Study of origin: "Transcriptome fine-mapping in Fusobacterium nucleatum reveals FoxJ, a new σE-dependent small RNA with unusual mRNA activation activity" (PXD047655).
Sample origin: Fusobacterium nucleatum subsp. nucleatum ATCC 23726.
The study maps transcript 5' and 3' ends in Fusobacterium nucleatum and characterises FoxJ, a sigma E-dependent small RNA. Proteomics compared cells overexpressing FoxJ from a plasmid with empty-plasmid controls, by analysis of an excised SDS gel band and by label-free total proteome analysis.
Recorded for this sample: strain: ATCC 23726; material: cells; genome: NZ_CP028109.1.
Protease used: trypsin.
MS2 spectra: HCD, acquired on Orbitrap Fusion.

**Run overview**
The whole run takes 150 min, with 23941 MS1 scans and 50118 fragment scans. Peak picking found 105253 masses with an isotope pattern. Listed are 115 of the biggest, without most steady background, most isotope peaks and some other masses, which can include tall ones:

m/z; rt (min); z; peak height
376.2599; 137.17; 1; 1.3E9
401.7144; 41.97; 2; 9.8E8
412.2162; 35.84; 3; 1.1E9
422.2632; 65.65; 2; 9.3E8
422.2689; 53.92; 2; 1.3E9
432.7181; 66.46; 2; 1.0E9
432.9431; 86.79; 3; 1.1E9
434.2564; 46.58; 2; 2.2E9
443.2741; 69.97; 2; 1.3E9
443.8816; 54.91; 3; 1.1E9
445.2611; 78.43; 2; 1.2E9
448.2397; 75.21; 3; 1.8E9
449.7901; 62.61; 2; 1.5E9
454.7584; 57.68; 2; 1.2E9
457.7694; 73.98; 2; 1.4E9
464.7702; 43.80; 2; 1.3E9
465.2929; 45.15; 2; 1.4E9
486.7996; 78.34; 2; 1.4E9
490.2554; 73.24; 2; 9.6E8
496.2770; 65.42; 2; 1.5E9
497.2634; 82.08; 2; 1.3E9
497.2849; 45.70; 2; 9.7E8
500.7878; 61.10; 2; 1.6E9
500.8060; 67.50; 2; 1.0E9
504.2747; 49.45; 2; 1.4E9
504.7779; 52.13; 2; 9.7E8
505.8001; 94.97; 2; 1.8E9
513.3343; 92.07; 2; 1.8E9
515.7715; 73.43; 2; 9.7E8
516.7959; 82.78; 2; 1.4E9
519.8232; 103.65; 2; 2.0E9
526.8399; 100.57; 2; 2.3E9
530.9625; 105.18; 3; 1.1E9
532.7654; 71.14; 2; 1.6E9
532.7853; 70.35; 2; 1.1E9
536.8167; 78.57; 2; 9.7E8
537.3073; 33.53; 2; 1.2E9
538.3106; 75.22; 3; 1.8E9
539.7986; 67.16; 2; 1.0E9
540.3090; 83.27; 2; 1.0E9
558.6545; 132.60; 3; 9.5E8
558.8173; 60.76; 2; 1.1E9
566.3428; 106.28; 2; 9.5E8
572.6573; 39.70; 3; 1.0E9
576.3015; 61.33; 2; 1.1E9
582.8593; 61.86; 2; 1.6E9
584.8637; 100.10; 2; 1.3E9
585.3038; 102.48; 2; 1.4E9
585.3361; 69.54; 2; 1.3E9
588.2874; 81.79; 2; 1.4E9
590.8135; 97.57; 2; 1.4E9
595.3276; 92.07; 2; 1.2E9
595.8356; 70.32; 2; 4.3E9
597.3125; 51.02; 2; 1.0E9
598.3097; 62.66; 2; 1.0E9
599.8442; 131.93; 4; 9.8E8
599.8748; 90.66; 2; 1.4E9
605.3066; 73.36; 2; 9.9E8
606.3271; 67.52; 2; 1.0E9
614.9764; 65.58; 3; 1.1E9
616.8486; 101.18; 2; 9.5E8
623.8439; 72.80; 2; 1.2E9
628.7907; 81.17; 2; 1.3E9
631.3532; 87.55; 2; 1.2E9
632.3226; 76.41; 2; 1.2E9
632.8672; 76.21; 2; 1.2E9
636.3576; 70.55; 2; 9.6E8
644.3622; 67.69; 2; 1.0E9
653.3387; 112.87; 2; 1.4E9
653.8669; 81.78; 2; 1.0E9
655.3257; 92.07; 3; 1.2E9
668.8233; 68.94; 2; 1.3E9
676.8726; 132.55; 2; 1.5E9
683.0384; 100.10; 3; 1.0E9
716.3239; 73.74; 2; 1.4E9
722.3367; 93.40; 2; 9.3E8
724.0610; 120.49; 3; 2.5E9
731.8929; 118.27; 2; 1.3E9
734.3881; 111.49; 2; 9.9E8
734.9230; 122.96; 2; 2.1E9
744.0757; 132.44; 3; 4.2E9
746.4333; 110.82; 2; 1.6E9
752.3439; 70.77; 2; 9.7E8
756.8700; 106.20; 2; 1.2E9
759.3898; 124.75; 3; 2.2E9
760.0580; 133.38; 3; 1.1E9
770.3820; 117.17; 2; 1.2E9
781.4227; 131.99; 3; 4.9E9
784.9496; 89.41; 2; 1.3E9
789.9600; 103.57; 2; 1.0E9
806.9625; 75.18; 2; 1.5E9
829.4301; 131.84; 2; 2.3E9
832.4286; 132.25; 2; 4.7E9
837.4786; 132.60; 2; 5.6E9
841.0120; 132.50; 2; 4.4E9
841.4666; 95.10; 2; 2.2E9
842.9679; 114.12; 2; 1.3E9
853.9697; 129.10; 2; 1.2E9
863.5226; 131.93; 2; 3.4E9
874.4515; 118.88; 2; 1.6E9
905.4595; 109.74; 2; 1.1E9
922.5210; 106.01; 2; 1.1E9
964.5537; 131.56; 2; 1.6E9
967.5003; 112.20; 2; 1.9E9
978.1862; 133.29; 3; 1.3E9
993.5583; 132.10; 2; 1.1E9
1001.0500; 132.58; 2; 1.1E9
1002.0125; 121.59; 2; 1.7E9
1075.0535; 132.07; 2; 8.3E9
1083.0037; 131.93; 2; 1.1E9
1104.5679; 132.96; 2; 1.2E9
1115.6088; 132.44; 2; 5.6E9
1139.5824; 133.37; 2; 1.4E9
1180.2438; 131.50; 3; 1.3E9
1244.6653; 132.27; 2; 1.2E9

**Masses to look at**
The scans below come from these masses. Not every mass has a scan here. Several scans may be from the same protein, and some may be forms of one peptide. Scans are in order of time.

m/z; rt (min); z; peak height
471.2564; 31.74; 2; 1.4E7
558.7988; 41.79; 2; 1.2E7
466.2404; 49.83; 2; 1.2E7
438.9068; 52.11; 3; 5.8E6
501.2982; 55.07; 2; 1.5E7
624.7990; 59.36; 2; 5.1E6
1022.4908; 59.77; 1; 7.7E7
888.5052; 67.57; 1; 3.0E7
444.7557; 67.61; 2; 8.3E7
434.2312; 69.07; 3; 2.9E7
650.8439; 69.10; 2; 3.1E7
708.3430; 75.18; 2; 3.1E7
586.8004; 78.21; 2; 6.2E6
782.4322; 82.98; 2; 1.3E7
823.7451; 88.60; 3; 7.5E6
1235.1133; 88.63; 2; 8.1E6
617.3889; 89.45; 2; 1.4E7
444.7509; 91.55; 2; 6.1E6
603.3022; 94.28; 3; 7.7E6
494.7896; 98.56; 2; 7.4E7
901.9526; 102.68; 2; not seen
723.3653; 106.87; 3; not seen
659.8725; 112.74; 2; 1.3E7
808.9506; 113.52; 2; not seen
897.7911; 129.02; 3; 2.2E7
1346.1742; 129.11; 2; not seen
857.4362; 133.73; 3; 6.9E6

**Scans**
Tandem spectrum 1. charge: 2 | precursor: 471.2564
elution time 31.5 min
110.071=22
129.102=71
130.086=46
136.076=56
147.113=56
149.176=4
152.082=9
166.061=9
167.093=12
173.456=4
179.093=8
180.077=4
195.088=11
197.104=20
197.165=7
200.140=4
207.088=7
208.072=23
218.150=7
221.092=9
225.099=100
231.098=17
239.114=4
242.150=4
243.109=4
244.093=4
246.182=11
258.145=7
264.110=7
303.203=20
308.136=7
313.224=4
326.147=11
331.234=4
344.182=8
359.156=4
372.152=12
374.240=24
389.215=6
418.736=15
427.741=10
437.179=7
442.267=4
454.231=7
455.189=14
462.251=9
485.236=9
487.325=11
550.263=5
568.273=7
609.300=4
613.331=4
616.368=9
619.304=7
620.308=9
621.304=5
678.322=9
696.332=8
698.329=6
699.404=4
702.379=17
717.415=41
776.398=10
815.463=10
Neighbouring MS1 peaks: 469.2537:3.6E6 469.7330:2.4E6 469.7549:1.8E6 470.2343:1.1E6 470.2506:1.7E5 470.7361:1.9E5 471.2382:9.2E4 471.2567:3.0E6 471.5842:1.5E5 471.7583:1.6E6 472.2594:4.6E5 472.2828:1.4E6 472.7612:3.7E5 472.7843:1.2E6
What each peak is:
147.113  y1 +K
246.182  y2 +V
303.203  y3 +G
374.240  y4 +A
487.325  y5 +I
616.368  y6 +E
717.415  y7 +T
427.741  y8^2 +H
225.099  b2 +SH
326.147  b3 +T
455.189  b4 +E
568.273  b5 +I
696.332  b7 +AG
129.102  y1-18
130.086  y1-17
699.404  y7-18
418.736  y8-18^2
207.088  b2-18
308.136  b3-18
437.179  b4-18
550.263  b5-18
621.304  b6-18
678.322  b7-18
197.104  a2
462.251  precursor-18^2
231.098  internal TE
239.114  internal HT
242.150  internal IAG
344.182  internal TEI
110.071  imm(H)
Proposed peptide: SHTEIAGVK, probability 0.99

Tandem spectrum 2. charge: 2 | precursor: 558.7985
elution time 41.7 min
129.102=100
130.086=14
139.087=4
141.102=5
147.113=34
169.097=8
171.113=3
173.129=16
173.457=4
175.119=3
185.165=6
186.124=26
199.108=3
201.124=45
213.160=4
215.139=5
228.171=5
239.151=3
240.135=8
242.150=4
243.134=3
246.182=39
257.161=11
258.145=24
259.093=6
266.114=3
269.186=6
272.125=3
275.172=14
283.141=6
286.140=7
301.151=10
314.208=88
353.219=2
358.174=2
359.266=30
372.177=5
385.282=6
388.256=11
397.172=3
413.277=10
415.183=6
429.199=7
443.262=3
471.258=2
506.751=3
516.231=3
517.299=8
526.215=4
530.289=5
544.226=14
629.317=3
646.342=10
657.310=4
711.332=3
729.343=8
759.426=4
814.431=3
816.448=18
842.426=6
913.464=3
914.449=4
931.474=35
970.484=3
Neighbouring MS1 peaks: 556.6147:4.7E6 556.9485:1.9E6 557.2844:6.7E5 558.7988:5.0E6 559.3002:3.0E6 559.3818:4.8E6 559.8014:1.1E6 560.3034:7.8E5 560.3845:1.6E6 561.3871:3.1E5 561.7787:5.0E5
What each peak is:
147.113  y1 +K
275.172  y2 +Q
388.256  y3 +I
517.299  y4 +E
646.342  y5 +E
759.426  y6 +L
816.448  y7 +G
931.474  y8 +D
530.289  y9^2 +K
186.124  b2 +GK
301.151  b3 +D
358.174  b4 +G
471.258  b5 +L
729.343  b7 +EE
842.426  b8 +I
970.484  b9 +Q
129.102  y1-18
130.086  y1-17
257.161  y2-18
258.145  y2-17
629.317  y5-17
913.464  y8-18
914.449  y8-17
169.097  b2-17
283.141  b3-18
711.332  b7-18
443.262  a5
814.431  a8
286.140  internal DGL
372.177  internal LEE
415.183  internal DGLE
429.199  internal GLEE
Proposed peptide: GKDGLEEIQK, probability 0.99

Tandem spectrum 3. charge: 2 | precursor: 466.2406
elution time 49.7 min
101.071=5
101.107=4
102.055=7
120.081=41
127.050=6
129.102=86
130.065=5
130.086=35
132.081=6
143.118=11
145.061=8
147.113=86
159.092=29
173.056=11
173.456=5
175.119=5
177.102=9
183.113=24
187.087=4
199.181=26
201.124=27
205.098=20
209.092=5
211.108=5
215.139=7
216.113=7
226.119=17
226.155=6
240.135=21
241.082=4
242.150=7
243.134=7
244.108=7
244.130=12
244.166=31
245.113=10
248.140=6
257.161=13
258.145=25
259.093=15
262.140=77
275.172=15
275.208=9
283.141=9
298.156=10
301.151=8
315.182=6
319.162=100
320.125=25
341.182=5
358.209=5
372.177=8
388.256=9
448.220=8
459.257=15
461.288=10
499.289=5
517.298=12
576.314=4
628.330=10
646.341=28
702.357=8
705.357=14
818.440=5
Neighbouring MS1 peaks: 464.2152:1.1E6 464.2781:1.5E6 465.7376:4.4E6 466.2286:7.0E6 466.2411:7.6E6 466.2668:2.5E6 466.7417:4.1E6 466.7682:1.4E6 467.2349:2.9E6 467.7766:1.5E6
Against scan 2, the neutral mass is about 185.12 Da lighter. Shared peaks include scan 2's y1, y2, y3, y4 and y5. Shifted by that mass: scan 2's b4 to 173.056 (b2 here).
What each peak is:
147.113  y1 +K
275.172  y2 +Q
388.256  y3 +I
517.298  y4 +E
646.341  y5 +E
173.056  b2 +DG
129.102  y1-18
130.086  y1-17
257.161  y2-18
499.289  y4-18
628.330  y5-18
145.061  a2
258.145  a3
372.177  internal LEE
101.071  imm(Q)
101.107  imm(K)
102.055  imm(E)
Proposed peptide: DGLEEIQK, probability 0.99

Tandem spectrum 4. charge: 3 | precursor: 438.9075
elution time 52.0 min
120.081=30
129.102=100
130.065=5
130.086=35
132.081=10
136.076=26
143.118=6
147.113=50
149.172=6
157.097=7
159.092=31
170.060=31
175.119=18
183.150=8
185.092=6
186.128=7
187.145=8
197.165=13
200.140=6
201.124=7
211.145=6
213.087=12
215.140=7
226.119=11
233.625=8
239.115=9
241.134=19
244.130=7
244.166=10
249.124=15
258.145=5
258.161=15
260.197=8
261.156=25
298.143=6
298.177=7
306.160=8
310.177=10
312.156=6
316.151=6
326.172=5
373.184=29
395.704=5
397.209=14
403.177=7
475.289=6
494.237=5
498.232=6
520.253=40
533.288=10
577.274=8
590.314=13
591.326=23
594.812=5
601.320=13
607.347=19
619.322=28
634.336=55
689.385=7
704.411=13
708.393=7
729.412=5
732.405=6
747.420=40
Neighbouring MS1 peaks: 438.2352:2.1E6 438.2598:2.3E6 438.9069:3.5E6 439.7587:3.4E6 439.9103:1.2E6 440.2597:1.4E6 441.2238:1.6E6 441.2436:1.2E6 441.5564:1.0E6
What each peak is:
147.113  y1 +K
310.177  y2 +Y
397.209  y3 +S
607.347  y5 +PI
708.393  y6 +T
601.320  y11^2
211.145  b2 +IP
298.177  b3 +S
129.102  y1-18
130.086  y1-17
590.314  y5-17
183.150  a2
494.237  internal PSATH
136.076  imm(Y)
Proposed peptide: IPSATHTPISYK, probability 0.99
Another precursor seems to contribute: RTDFVLK [z=2] - y2 260.197, b3 373.184, b4 520.253, b5 619.322, b6 732.405

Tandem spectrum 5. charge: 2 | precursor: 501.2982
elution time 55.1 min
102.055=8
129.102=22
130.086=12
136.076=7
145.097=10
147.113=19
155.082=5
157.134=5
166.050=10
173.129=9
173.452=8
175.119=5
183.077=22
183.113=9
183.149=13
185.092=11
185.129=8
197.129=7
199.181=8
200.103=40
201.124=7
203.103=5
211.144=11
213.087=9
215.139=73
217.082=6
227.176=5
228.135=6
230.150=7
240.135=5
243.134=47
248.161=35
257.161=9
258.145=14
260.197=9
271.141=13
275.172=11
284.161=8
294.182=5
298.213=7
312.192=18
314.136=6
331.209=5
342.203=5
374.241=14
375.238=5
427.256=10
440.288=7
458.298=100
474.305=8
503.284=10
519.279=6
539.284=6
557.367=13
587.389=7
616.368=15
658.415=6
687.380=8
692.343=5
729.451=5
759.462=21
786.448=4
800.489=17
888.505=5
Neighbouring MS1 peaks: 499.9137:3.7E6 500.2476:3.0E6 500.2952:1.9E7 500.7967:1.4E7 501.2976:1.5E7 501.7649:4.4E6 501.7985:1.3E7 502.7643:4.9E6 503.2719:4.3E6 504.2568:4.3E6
What each peak is:
147.113  y1 +K
248.161  y2 +T
458.298  y4 +PI
557.367  y5 +V
658.415  y6 +T
759.462  y7 +T
888.505  y8 +E
243.134  b2 +LE
129.102  y1-18
130.086  y1-17
230.150  y2-18
440.288  y4-18
215.139  a2
173.129  internal TV-28
183.113  internal TV-18
183.149  internal PI-28
185.092  internal TT-18
197.129  internal VP
201.124  internal TV
203.103  internal TT
211.144  internal PI
294.182  internal PIT-18
312.192  internal PIT
102.055  imm(E)
Proposed peptide: LETTVPITK, probability 0.99

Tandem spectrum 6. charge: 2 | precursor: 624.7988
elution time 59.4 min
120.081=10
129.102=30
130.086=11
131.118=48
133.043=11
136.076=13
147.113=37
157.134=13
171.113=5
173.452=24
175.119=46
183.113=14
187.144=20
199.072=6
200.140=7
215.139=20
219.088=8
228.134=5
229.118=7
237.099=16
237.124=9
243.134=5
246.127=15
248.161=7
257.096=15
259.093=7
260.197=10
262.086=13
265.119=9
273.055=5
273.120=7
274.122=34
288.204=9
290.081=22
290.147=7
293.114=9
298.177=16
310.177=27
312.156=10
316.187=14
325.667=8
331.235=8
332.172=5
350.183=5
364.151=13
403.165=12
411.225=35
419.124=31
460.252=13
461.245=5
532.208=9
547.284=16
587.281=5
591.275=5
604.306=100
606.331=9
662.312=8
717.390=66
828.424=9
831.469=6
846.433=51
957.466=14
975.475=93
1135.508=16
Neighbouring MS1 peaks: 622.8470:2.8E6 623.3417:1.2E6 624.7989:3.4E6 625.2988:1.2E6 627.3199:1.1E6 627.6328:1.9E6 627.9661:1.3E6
What each peak is:
175.119  y1 +R
290.147  y2 +D
460.252  y4 +GI
547.284  y5 +S
604.306  y6 +G
717.390  y7 +L
846.433  y8 +E
975.475  y9 +E
1135.508  y10 +C(+57.02)
274.122  b2 +LC(+57.02)
403.165  b3 +E
532.208  b4 +E
273.120  y2-17
587.281  y6-17
828.424  y8-18
957.466  y9-18
246.127  a2
171.113  internal LG
215.139  internal EL-28
229.118  internal ID
243.134  internal EL
259.093  internal EE
262.086  internal C(+57.02)E-28
290.081  internal C(+57.02)E
419.124  internal C(+57.02)EE
133.043  imm(C(cam))
Proposed peptide: LC(+57.02)EELGSGIDR, probability 0.99

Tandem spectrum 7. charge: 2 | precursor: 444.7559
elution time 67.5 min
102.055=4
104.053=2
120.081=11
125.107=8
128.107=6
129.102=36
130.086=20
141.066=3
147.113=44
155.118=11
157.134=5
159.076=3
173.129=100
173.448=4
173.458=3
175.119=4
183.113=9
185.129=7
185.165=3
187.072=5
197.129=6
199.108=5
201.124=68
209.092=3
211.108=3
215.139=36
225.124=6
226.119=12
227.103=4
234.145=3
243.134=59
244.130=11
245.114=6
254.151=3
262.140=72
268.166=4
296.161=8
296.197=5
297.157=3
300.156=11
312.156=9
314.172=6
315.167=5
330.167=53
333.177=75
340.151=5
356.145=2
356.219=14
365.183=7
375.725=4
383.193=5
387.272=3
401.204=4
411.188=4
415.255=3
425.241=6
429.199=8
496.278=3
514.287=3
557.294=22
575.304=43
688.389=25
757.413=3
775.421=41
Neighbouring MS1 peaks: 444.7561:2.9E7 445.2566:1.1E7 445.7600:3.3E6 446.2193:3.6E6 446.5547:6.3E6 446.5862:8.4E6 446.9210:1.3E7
What each peak is:
147.113  y1 +K
262.140  y2 +D
333.177  y3 +A
575.304  y5 +EL
688.389  y6 +I
775.421  y7 +S
201.124  b2 +LS
129.102  y1-18
130.086  y1-17
244.130  y2-18
245.114  y2-17
315.167  y3-18
557.294  y5-18
757.413  y7-18
183.113  b2-18
296.197  b3-18
425.241  b4-18
173.129  a2
157.134  internal LA-28
159.076  internal AD-28
185.129  internal LA
187.072  internal AD
215.139  internal IE-28
225.124  internal IE-18
243.134  internal IE
296.161  internal ELA-18
300.156  internal LAD
312.156  internal SIE-18
314.172  internal ELA
330.167  internal SIE
356.219  internal IEL
429.199  internal ELAD
102.055  imm(E)
Proposed peptide: LSIELADK, probability 0.99

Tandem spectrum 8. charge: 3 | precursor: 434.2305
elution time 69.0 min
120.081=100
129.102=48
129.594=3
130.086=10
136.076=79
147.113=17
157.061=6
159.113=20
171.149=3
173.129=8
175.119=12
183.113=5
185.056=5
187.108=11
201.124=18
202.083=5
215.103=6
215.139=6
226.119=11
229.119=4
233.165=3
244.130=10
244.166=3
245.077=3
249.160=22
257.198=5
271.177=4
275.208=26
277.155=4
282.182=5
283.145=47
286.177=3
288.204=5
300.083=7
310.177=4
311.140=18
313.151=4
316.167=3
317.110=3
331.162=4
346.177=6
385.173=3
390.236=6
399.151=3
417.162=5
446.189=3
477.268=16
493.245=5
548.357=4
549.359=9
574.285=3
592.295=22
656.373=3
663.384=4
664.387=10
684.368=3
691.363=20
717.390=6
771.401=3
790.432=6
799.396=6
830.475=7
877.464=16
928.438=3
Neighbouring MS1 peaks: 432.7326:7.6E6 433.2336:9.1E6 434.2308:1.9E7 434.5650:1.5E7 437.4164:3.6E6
What each peak is:
147.113  y1 +K
275.208  y2 +K
390.236  y3 +D
477.268  y4 +S
592.295  y5 +D
691.363  y6 +V
790.432  y7 +V
877.464  y8 +S
311.140  b2 +FY
129.102  y1-18
130.086  y1-17
257.198  y2-18
129.594  y2-17^2
187.108  y3-17^2
574.285  y5-18
493.245  b4-18
283.145  a2
173.129  internal IS-28
183.113  internal IS-18
201.124  internal IS
215.103  internal VD
244.130  internal DK
249.160  internal YI-28
277.155  internal YI
286.177  internal SVV
313.151  internal SDK-18
331.162  internal SDK
417.162  internal VDSD
446.189  internal DSDK
120.081  imm(F)
136.076  imm(Y)
Proposed peptide: FYISVVDSDKK, probability 0.99

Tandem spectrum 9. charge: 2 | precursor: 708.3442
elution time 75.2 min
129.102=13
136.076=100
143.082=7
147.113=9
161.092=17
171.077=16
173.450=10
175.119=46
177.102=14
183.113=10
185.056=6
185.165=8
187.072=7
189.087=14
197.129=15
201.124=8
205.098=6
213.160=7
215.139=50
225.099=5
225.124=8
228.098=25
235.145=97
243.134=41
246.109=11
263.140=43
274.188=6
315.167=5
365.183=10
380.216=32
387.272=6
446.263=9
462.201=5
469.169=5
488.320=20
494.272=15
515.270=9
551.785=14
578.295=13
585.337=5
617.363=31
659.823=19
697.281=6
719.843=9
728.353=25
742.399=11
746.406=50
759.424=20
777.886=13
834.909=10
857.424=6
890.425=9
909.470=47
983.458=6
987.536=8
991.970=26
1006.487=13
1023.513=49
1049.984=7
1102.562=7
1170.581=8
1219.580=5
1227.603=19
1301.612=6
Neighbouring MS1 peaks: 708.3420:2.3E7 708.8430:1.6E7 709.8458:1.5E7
What each peak is:
175.119  y1 +R
274.188  y2 +V
387.272  y3 +I
488.320  y4 +T
617.363  y5 +E
746.406  y6 +E
909.470  y7 +Y
1023.513  y8 +N
1170.581  y9 +F
1227.603  y10 +G
189.087  b2 +TS
246.109  b3 +G
1006.487  y8-17
171.077  b2-18
228.098  b3-18
161.092  a2
177.102  internal GF-28
185.165  internal IV-28
197.129  internal TI-18
205.098  internal GF
213.160  internal IV
215.139  internal TI
136.076  imm(Y)
Proposed peptide: TSGFNYEETIVR, probability 0.99

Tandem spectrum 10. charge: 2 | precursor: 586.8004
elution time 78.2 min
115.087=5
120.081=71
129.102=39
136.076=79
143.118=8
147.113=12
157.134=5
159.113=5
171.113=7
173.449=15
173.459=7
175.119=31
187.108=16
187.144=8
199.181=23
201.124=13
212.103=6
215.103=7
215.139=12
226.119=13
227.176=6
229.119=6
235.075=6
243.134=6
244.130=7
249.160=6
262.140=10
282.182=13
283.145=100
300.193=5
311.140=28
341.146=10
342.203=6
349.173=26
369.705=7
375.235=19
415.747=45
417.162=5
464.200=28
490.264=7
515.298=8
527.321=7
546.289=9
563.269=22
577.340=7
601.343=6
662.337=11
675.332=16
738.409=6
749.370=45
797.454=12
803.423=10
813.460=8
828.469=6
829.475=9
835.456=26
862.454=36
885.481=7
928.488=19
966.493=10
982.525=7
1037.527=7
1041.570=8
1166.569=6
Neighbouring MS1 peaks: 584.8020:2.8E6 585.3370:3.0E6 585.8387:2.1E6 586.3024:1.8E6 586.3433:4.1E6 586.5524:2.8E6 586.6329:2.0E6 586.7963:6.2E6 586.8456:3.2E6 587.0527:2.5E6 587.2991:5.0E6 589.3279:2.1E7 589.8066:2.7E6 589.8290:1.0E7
Relative to scan 8, the neutral mass is about 128.08 Da lighter. Recurring here: scan 8's b2 and y1. Moved by the same mass: that scan's y5 to 464.200 (y4 here), y6 to 563.269 (y5 here), y7 to 662.337 (y6 here), y8 to 749.370 (y7 here).
What each peak is:
147.113  y1 +K
262.140  y2 +D
349.173  y3 +S
464.200  y4 +D
563.269  y5 +V
662.337  y6 +V
749.370  y7 +S
862.454  y8 +I
311.140  b2 +FY
129.102  y1-18
244.130  y2-18
283.145  a2
159.113  internal SV-28
187.108  internal SV
201.124  internal IS
215.103  internal VD
282.182  internal ISV-18
300.193  internal ISV
417.162  internal VDSD
120.081  imm(F)
136.076  imm(Y)
Proposed peptide: FYISVVDSDK, probability 0.90

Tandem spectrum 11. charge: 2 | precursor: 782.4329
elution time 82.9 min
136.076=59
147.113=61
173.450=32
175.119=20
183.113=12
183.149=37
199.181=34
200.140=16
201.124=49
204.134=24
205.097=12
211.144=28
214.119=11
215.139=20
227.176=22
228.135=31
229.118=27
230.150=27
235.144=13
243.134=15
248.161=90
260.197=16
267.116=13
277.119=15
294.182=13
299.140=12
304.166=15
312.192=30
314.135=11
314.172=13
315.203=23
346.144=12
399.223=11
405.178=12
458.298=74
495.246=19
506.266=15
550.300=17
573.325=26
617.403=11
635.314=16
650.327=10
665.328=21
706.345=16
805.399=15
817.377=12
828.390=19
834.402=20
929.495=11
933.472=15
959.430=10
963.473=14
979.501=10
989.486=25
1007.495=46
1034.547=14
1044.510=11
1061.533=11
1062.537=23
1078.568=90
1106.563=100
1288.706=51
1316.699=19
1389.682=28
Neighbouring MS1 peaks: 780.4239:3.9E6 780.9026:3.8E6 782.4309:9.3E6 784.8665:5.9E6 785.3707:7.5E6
Compared with scan 5, the neutral mass is about 562.27 Da heavier. Shared peaks include that scan's y1, y2 and y4. Moved by the same mass: that scan's b2 to 805.399 (b6 here).
What each peak is:
147.113  y1 +K
248.161  y2 +T
458.298  y4 +PI
805.399  b6
1007.495  b8 +TT
1106.563  b9 +V
1316.699  b11 +PI
230.150  y2-18
989.486  b8-18
495.246  b8-18^2
979.501  a8
1078.568  a9
1288.706  a11
294.182  internal PIT-18
312.192  internal PIT
399.223  internal TTVP
136.076  imm(Y)
Proposed peptide: YGWRLETTVPITK, probability 0.90
Another precursor seems to contribute: EVFEQVQADEMLK [z=2] - b2 229.118, y2 260.197, y6 706.345, y7 834.402, y8 933.472, y9 1061.533

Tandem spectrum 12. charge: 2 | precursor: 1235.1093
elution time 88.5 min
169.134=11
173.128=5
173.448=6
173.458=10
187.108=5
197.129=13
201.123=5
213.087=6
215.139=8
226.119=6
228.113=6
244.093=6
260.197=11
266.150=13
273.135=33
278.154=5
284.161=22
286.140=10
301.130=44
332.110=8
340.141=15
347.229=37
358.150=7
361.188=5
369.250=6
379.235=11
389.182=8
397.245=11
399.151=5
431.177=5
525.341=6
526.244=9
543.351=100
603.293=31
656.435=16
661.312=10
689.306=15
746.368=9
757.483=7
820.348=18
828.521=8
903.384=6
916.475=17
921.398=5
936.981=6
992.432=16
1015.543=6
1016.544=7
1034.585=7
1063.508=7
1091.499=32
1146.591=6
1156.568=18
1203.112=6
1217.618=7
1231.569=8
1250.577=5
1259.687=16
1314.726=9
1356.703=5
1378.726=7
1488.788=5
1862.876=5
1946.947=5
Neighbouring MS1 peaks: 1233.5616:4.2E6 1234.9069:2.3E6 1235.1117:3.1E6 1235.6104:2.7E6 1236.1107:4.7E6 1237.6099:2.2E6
What each peak is:
260.197  y2 +LK
347.229  y3 +S
543.351  y5 +PV
656.435  y6 +L
757.483  y7 +T
828.521  y8 +A
1378.726  y14
301.130  b2 +HY
358.150  b3 +G
526.244  b5 +PA
689.306  b6 +Y
820.348  b7 +M
921.398  b8 +T
992.432  b9 +A
1091.499  b10 +V
525.341  y5-18
1314.726  y14-64
340.141  b3-18
903.384  b8-18
1231.569  b12-18
1862.876  b19-64
273.135  a2
661.312  a6
1063.508  a10
1203.112  precursor-64^2
169.134  internal PV-28
173.128  internal SL-28
187.108  internal VS
197.129  internal PV
201.123  internal SL
215.139  internal TL
226.119  internal GPA
266.150  internal PVS-18
284.161  internal PVS
389.182  internal YGPA
397.245  internal LPVS
Proposed peptide: HYGPAYMTAVGTM(+15.99)SSAATLPVSLK, probability 0.99

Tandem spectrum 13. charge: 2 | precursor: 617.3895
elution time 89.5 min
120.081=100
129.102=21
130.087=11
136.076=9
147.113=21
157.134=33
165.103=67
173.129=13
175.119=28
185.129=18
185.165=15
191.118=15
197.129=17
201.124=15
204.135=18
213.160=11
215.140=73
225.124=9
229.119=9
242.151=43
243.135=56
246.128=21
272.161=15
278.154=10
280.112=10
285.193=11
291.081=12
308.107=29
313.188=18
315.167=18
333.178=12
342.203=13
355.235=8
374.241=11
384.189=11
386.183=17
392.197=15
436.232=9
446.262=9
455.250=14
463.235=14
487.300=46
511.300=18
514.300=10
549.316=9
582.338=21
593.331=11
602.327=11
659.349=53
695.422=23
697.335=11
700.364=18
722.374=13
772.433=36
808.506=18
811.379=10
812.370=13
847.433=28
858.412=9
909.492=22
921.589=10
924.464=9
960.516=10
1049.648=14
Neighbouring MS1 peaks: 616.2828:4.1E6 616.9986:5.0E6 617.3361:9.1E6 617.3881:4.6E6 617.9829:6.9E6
What each peak is:
147.113  y1 +K
374.241  y3 +NL
511.300  y4 +H
582.338  y5 +A
695.422  y6 +L
808.506  y7 +L
921.589  y8 +L
1049.648  y10 +GA
185.129  b2 +AL
242.151  b3 +G
313.188  b4 +A
129.102  y1-18
130.087  y1-17
157.134  a2
285.193  a4
Proposed peptide: ALGALLLAHNLK, probability 0.99
Another precursor seems to contribute: FC(+57.02)INSFANMK [z=2] - y2 278.154, b2 308.107, y3 392.197, y4 463.235, y6 697.335, y7 811.379, y8 924.464

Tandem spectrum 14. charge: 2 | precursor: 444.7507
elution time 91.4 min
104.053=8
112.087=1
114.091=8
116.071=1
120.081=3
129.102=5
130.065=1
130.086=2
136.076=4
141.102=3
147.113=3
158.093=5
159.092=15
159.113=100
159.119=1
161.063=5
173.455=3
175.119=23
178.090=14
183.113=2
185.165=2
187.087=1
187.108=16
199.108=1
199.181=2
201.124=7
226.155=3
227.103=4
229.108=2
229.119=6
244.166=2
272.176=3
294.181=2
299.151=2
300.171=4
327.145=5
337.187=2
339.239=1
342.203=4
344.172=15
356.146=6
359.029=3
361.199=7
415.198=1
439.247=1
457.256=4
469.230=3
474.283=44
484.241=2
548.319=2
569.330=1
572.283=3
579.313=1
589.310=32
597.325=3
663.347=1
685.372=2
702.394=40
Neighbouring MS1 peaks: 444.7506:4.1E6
What each peak is:
175.119  y1 +R
361.199  y2 +W
474.283  y3 +L
589.310  y4 +D
702.394  y5 +I
187.108  b2 +SV
158.093  y1-17
344.172  y2-17
457.256  y3-17
572.283  y4-17
685.372  y5-17
159.113  a2
201.124  internal ID-28
229.119  internal ID
272.176  internal LW-28
300.171  internal LW
342.203  internal IDL
415.198  internal DLW
112.087  imm(R-17)
159.092  imm(W)
Proposed peptide: SVIDLWR, probability 0.99

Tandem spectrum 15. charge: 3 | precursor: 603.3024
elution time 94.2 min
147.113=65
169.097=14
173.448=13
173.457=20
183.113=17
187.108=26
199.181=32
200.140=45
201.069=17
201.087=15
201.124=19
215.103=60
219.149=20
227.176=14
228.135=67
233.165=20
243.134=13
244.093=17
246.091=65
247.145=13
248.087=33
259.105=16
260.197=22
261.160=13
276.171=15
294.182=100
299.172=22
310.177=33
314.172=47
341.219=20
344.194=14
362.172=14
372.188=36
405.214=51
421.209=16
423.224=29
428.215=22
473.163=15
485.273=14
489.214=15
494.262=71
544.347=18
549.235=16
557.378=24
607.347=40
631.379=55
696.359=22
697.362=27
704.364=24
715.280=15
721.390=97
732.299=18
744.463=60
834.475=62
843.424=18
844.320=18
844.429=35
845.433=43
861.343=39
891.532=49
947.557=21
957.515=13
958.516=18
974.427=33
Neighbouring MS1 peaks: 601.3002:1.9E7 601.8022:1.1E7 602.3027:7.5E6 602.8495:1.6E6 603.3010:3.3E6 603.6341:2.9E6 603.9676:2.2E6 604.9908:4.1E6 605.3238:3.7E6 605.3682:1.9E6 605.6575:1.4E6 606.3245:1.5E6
What each peak is:
147.113  y1 +K
294.182  y2 +F
423.224  y3 +E
494.262  y4 +A
607.347  y5 +L
721.390  y6 +N
834.475  y7 +L
947.557  y8 +L
489.214  b4
732.299  b6 +NE
861.343  b7 +E
974.427  b8 +L
276.171  y2-18
405.214  y3-18
704.364  y6-17
715.280  b6-17
844.320  b7-17
299.172  internal NLA
314.172  internal LAE
341.219  internal LLN
428.215  internal NLAE
473.163  internal NDNE
Proposed peptide: MKNDNEELLNLAEFK, probability 0.99

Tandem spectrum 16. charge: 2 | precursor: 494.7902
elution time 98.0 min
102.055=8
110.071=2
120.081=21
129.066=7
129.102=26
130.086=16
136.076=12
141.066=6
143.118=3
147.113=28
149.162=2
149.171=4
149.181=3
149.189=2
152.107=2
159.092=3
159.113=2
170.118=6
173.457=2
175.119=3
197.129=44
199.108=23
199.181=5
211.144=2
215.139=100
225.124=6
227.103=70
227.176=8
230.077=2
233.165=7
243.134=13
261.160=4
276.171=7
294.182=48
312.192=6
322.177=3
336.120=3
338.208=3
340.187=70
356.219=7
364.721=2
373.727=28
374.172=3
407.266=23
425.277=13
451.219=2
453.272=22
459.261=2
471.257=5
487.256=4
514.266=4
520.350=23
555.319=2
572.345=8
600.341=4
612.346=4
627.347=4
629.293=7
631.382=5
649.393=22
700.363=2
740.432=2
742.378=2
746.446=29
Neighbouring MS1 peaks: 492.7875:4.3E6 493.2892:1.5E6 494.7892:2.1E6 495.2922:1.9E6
What each peak is:
147.113  y1 +K
294.182  y2 +F
407.266  y3 +L
520.350  y4 +I
649.393  y5 +E
746.446  y6 +P
373.727  y6^2
243.134  b2 +EL
340.187  b3 +P
129.102  y1-18
130.086  y1-17
276.171  y2-18
631.382  y5-18
364.721  y6-18^2
225.124  b2-18
322.177  b3-18
451.219  b4-18
102.055  a1
215.139  a2
312.192  a3
199.108  internal PE-28
199.181  internal IL-28
211.144  internal LP
227.103  internal PE
227.176  internal IL
233.165  internal LF-28
261.160  internal LF
338.208  internal EIL-18
356.219  internal EIL
453.272  internal LPEI
600.341  internal PEILF
120.081  imm(F)
Proposed peptide: ELPEILFK, probability 0.99

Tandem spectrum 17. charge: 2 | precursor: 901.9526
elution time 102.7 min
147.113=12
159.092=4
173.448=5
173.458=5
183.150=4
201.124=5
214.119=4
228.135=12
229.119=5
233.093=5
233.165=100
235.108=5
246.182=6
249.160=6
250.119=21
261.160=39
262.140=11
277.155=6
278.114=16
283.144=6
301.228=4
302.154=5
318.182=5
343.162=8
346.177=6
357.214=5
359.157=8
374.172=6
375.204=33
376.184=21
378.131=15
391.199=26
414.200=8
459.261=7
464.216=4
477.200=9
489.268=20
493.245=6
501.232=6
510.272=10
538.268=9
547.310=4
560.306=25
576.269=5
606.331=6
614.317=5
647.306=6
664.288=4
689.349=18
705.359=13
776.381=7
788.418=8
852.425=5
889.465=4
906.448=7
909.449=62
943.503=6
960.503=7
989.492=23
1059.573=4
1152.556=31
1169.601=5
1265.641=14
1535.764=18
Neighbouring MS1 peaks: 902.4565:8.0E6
What each peak is:
147.113  y1 +K
262.140  y2 +D
376.184  y3 +N
489.268  y4 +L
560.306  y5 +A
689.349  y6 +E
788.418  y7 +V
989.492  y9 +SN
1152.556  y10 +Y
1265.641  y11 +L
261.160  b2 +FL
375.204  b3 +N
538.268  b4 +Y
359.157  y3-17
233.165  a2
510.272  a4
201.124  internal VE-28
214.119  internal NV
228.135  internal LN
229.119  internal VE
249.160  internal YL-28
250.119  internal NY-28
277.155  internal YL
278.114  internal NY
343.162  internal NVE
391.199  internal LNY
414.200  internal NVEA
464.216  internal YSNV
Proposed peptide: FLNYLYSNVEALNDK, probability 0.99

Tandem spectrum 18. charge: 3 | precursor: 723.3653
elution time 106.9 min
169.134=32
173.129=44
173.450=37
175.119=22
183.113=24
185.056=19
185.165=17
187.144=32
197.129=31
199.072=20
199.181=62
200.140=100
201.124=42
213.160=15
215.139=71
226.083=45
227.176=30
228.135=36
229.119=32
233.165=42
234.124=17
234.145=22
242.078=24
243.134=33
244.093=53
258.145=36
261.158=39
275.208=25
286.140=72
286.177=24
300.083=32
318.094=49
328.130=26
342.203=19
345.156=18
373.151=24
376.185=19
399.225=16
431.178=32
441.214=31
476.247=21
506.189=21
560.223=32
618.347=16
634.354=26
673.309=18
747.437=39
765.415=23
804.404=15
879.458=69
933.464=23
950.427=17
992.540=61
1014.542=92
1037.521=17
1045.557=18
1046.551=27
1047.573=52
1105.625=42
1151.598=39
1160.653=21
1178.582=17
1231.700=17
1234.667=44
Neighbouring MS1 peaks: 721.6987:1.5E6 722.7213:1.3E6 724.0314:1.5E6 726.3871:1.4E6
What each peak is:
275.208  y2 +KK
618.347  y5 +DEV
765.415  y6 +F
879.458  y7 +N
992.540  y8 +I
1105.625  y9 +I
1234.667  y10 +E
244.093  b2 +EN
226.083  b2-18
373.151  b3-18
Proposed peptide: ENFIDSDIEIINFDEVKK, probability 0.90

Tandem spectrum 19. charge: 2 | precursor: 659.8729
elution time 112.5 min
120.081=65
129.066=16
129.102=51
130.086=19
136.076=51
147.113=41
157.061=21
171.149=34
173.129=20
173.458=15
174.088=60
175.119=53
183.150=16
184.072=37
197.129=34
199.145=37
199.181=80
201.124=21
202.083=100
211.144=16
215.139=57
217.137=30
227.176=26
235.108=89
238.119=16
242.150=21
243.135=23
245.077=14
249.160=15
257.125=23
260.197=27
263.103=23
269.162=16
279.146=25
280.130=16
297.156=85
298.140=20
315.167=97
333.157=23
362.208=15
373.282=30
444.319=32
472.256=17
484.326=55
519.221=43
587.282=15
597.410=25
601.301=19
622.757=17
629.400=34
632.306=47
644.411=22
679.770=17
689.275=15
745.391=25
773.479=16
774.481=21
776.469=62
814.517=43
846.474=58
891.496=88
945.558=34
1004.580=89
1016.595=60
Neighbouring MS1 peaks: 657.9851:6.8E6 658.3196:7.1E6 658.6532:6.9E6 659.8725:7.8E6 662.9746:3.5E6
What each peak is:
147.113  y1 +K
260.197  y2 +L
373.282  y3 +L
444.319  y4 +A
629.400  y6 +GQ
776.469  y7 +F
891.496  y8 +D
1004.580  y9 +I
202.083  b2 +NS
315.167  b3 +I
129.102  y1-18
130.086  y1-17
184.072  b2-18
297.156  b3-18
298.140  b3-17
174.088  a2
257.125  internal GQA
333.157  internal FGQ
120.081  imm(F)
Proposed peptide: NSIIDFGQALLK, probability 0.99
Another precursor seems to contribute: DFNETDEIAMGIEIVKR [z=3] - y1 175.119, b2 263.103, y5 644.411, y7 814.517, y8 945.558, y9 1016.595

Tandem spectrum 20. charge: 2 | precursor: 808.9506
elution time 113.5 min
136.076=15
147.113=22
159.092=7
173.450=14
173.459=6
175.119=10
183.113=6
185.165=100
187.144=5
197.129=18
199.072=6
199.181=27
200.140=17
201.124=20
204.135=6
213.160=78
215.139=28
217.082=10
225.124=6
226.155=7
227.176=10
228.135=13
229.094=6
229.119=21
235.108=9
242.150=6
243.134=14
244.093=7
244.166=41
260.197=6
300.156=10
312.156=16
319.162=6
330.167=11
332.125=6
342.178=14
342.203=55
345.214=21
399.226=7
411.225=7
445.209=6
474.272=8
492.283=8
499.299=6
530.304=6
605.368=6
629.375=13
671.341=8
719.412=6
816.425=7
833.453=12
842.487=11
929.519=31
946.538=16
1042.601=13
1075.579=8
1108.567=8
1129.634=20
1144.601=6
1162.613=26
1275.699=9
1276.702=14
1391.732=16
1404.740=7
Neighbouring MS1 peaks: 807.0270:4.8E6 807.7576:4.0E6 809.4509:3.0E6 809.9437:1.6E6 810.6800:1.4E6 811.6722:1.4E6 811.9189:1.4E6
What each peak is:
147.113  y1 +K
244.166  y2 +P
345.214  y3 +T
492.283  y4 +F
605.368  y5 +L
719.412  y6 +N
833.453  y7 +N
946.538  y8 +L
1075.579  y9 +E
1162.613  y10 +S
1275.699  y11 +I
1404.740  y12 +E
213.160  b2 +IV
342.203  b3 +E
226.155  y2-18
474.272  y4-18
816.425  y7-17
929.519  y8-17
1144.601  y10-18
185.165  a2
183.113  internal IS-18
199.072  internal SE-18
200.140  internal LN-28
201.124  internal IS
215.139  internal EI-28
217.082  internal SE
225.124  internal EI-18
228.135  internal LN
229.094  internal NN
229.119  internal VE
243.134  internal EI
312.156  internal EIS-18
330.167  internal EIS
342.178  internal LNN
Proposed peptide: IVEISELNNLFTPK, probability 0.99
Another precursor seems to contribute: IIDFSLSNVVNAGIR [z=2] - y1 175.119, b2 227.176, y5 530.304, y6 629.375, y8 842.487, y10 1042.601, y11 1129.634, y12 1276.702, y13 1391.732

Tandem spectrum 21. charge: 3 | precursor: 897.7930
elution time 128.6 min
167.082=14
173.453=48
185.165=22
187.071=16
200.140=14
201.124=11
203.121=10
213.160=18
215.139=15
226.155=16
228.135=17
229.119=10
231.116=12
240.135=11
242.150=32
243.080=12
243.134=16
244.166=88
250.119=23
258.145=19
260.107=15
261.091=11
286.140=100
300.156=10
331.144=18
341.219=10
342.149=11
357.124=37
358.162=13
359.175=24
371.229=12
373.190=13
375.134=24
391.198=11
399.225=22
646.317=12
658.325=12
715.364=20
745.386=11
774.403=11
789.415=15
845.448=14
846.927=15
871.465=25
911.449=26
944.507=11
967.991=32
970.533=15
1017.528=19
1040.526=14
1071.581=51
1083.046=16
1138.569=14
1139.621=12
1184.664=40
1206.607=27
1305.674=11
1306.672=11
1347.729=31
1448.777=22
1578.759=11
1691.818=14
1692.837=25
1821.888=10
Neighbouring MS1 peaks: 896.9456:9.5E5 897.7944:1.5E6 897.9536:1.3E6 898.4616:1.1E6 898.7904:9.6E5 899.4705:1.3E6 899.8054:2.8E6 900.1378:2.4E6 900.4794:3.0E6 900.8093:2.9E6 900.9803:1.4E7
What each peak is:
244.166  y2 +PK
715.364  y7
871.465  y8 +R
970.533  y9 +V
1071.581  y10 +T
1184.664  y11 +L
1347.729  y12 +Y
1448.777  y13 +T
789.415  y14^2 +E
1692.837  y15 +D
846.927  y15^2
1821.888  y16 +E
911.449  y16^2
967.991  y17^2 +L
1017.528  y18^2 +V
1083.046  y19^2 +M
187.071  b2 +AD
286.140  b3 +V
399.225  b4 +I
658.325  b6 +QM
226.155  y2-18
229.119  y4-17^2
1138.569  y20-17^2
258.145  a3
371.229  a4
185.165  internal VI-28
201.124  internal TV
203.121  internal MV-28
213.160  internal VI
215.139  internal LT
231.116  internal MV
242.150  internal IQ
243.134  internal LE
260.107  internal QM
341.219  internal VIQ
358.162  internal LED
359.175  internal QMV
373.190  internal IQM
Proposed peptide: ADVIQMVLEDETYLTVRPSGTEPK, probability 0.99

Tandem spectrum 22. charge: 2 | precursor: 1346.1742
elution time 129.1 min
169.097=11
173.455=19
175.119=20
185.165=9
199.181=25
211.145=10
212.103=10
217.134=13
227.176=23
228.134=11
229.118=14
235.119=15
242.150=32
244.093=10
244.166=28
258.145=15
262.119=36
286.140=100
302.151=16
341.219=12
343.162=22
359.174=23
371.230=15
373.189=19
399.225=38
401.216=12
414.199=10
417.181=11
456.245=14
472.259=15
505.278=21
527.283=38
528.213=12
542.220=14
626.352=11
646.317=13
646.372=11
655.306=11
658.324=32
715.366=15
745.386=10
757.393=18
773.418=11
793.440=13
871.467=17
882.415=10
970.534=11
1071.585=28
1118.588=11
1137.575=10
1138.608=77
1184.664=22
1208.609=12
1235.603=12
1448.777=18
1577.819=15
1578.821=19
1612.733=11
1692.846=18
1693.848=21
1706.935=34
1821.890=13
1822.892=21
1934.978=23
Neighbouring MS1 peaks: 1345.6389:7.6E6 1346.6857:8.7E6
Same neutral mass as scan 21, in a different charge state and at about the same time. Recurring here: that scan's y7, y8, y9, y10, y11, y13, y15 and y16.
What each peak is:
244.166  y2 +PK
715.366  y7
871.467  y8 +R
970.534  y9 +V
1071.585  y10 +T
1184.664  y11 +L
1448.777  y13 +TY
1577.819  y14 +E
1692.846  y15 +D
1821.890  y16 +E
1934.978  y17 +L
286.140  b3 +ADV
399.225  b4 +I
527.283  b5 +Q
658.324  b6 +M
757.393  b7 +V
456.245  y4-18
258.145  a3
371.230  a4
341.219  internal VIQ
343.162  internal PSGT
373.189  internal IQM
472.259  internal VIQM
1578.821  y14 13C
1693.848  y15 13C
1822.892  y16 13C
Proposed peptide: ADVIQMVLEDETYLTVRPSGTEPK, probability 0.90
Another precursor seems to contribute: FNPAPFGAYLDFDNFEVVSASPER [z=2] - y1 175.119, b2 262.119, b3 359.174, y3 401.216, y6 646.317, y7 745.386

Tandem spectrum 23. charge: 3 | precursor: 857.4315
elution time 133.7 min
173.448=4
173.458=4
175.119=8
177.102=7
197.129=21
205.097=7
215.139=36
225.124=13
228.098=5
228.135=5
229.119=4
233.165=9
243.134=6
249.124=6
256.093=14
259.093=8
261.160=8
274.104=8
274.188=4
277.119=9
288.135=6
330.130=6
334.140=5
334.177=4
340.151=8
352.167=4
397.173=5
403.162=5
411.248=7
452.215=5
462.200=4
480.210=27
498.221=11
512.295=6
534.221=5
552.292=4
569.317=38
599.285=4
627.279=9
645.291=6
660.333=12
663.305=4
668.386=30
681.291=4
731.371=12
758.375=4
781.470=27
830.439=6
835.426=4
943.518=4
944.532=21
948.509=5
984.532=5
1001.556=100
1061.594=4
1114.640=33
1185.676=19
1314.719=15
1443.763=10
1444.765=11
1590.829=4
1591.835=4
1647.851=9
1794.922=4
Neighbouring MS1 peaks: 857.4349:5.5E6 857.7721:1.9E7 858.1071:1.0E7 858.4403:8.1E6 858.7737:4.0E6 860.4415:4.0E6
What each peak is:
175.119  y1 +R
274.188  y2 +V
411.248  y3 +H
512.295  y4 +T
569.317  y5 +G
668.386  y6 +V
781.470  y7 +L
944.532  y8 +Y
1001.556  y9 +G
1114.640  y10 +I
1185.676  y11 +A
1314.719  y12 +E
1443.763  y13 +E
1590.829  y14 +F
1647.851  y15 +G
1794.922  y16 +F
243.134  b2 +EL
663.305  b6
552.292  y5-17
984.532  y9-17
225.124  b2-18
340.151  b3-18
397.173  b4-18
498.221  b5-18
645.291  b6-18
758.375  b7-18
215.139  a2
177.102  internal FG-28
205.097  internal FG
229.119  internal LD
233.165  internal FL-28
249.124  internal TF
256.093  internal DGT-18
259.093  internal EE
261.160  internal FL
274.104  internal DGT
277.119  internal FE
330.130  internal EEA
334.140  internal GFE
334.177  internal IGY
352.167  internal FGF
1444.765  y13 13C
1591.835  y14 13C
Proposed peptide: ELDGTFLFGFEEAIGYLVGTHVR, probability 0.90
Another precursor seems to contribute: LNAEVNTTVELTEVLLVAGGDNAVK [z=3] - b2 228.135, y7 660.333, y8 731.371, y9 830.439, y10 943.518

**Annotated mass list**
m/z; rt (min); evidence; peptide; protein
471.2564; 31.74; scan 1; SHTEIAGVK; pgm
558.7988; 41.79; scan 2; GKDGLEEIQK; pgm
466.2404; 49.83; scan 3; DGLEEIQK; pgm
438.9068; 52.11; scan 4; IPSATHTPISYK; Divergent AAA domain protein (D5RFE6)
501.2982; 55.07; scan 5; LETTVPITK; pgm
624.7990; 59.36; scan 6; LC(+57.02)EELGSGIDR; Divergent AAA domain protein (D5RFE6)
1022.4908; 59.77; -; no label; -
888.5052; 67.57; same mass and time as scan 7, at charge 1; LSIELADK; pgm
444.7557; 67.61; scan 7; LSIELADK; pgm
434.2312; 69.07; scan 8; FYISVVDSDKK; pgm
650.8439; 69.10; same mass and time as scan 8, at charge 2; FYISVVDSDKK; pgm
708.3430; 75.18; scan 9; TSGFNYEETIVR; Divergent AAA domain protein (D5RFE6)
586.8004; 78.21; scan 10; FYISVVDSDK; pgm
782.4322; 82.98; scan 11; YGWRLETTVPITK; pgm
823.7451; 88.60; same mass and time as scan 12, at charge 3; HYGPAYMTAVGTM(+15.99)SSAATLPVSLK; Transporter, dicarboxylate/amino acid:cation Na+/H+ symporter family protein (D5RCE8)
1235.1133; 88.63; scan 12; HYGPAYMTAVGTM(+15.99)SSAATLPVSLK; Transporter, dicarboxylate/amino acid:cation Na+/H+ symporter family protein (D5RCE8)
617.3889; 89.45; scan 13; ALGALLLAHNLK; Divergent AAA domain protein (D5RFE6)
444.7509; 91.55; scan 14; SVIDLWR; Divergent AAA domain protein (D5RFE6)
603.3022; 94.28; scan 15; MKNDNEELLNLAEFK; Uncharacterized protein (D5RFH9)
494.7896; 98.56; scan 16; ELPEILFK; Transporter, dicarboxylate/amino acid:cation Na+/H+ symporter family protein (D5RCE8)
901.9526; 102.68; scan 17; FLNYLYSNVEALNDK; Uncharacterized protein (D5RFH9)
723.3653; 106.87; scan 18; ENFIDSDIEIINFDEVKK; Uncharacterized protein (D5RFH9)
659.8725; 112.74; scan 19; NSIIDFGQALLK; Uncharacterized protein (D5RFH9)
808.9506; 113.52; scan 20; IVEISELNNLFTPK; Divergent AAA domain protein (D5RFE6)
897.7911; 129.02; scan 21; ADVIQMVLEDETYLTVRPSGTEPK; pgm
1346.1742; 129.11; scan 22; ADVIQMVLEDETYLTVRPSGTEPK; pgm
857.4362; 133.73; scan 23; ELDGTFLFGFEEAIGYLVGTHVR; pgm

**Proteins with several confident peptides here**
- Scans 1, 2, 3, 5, 7, 8, 10, 11, 21, 22 and 23: 10 peptides of Phosphoglucomutase/phosphomannomutase, alpha/beta/alpha domain II (pgm, D5RAG9). These scans cover residues 304-311, 409-431, 467-479, 481-490, 499-507, 524-547 and 550-560 of its 580 residues.
- Scans 4, 6, 9, 13, 14 and 20: 6 peptides of Divergent AAA domain protein (HMPREF0397_1931, D5RFE6). These scans cover residues 119-130, 158-169, 224-235, 341-347 and 368-392 of its 484 residues.
- Scans 12 and 16: 2 peptides of Transporter, dicarboxylate/amino acid:cation Na+/H+ symporter family protein (HMPREF0397_0883, D5RCE8). These scans cover residues 114-121 and 235-258 of its 390 residues.
- Scans 15, 17, 18 and 19: 4 peptides of Uncharacterized protein (HMPREF0397_1964, D5RFH9). These scans cover residues 1-15, 27-44, 125-136 and 158-172 of its 184 residues.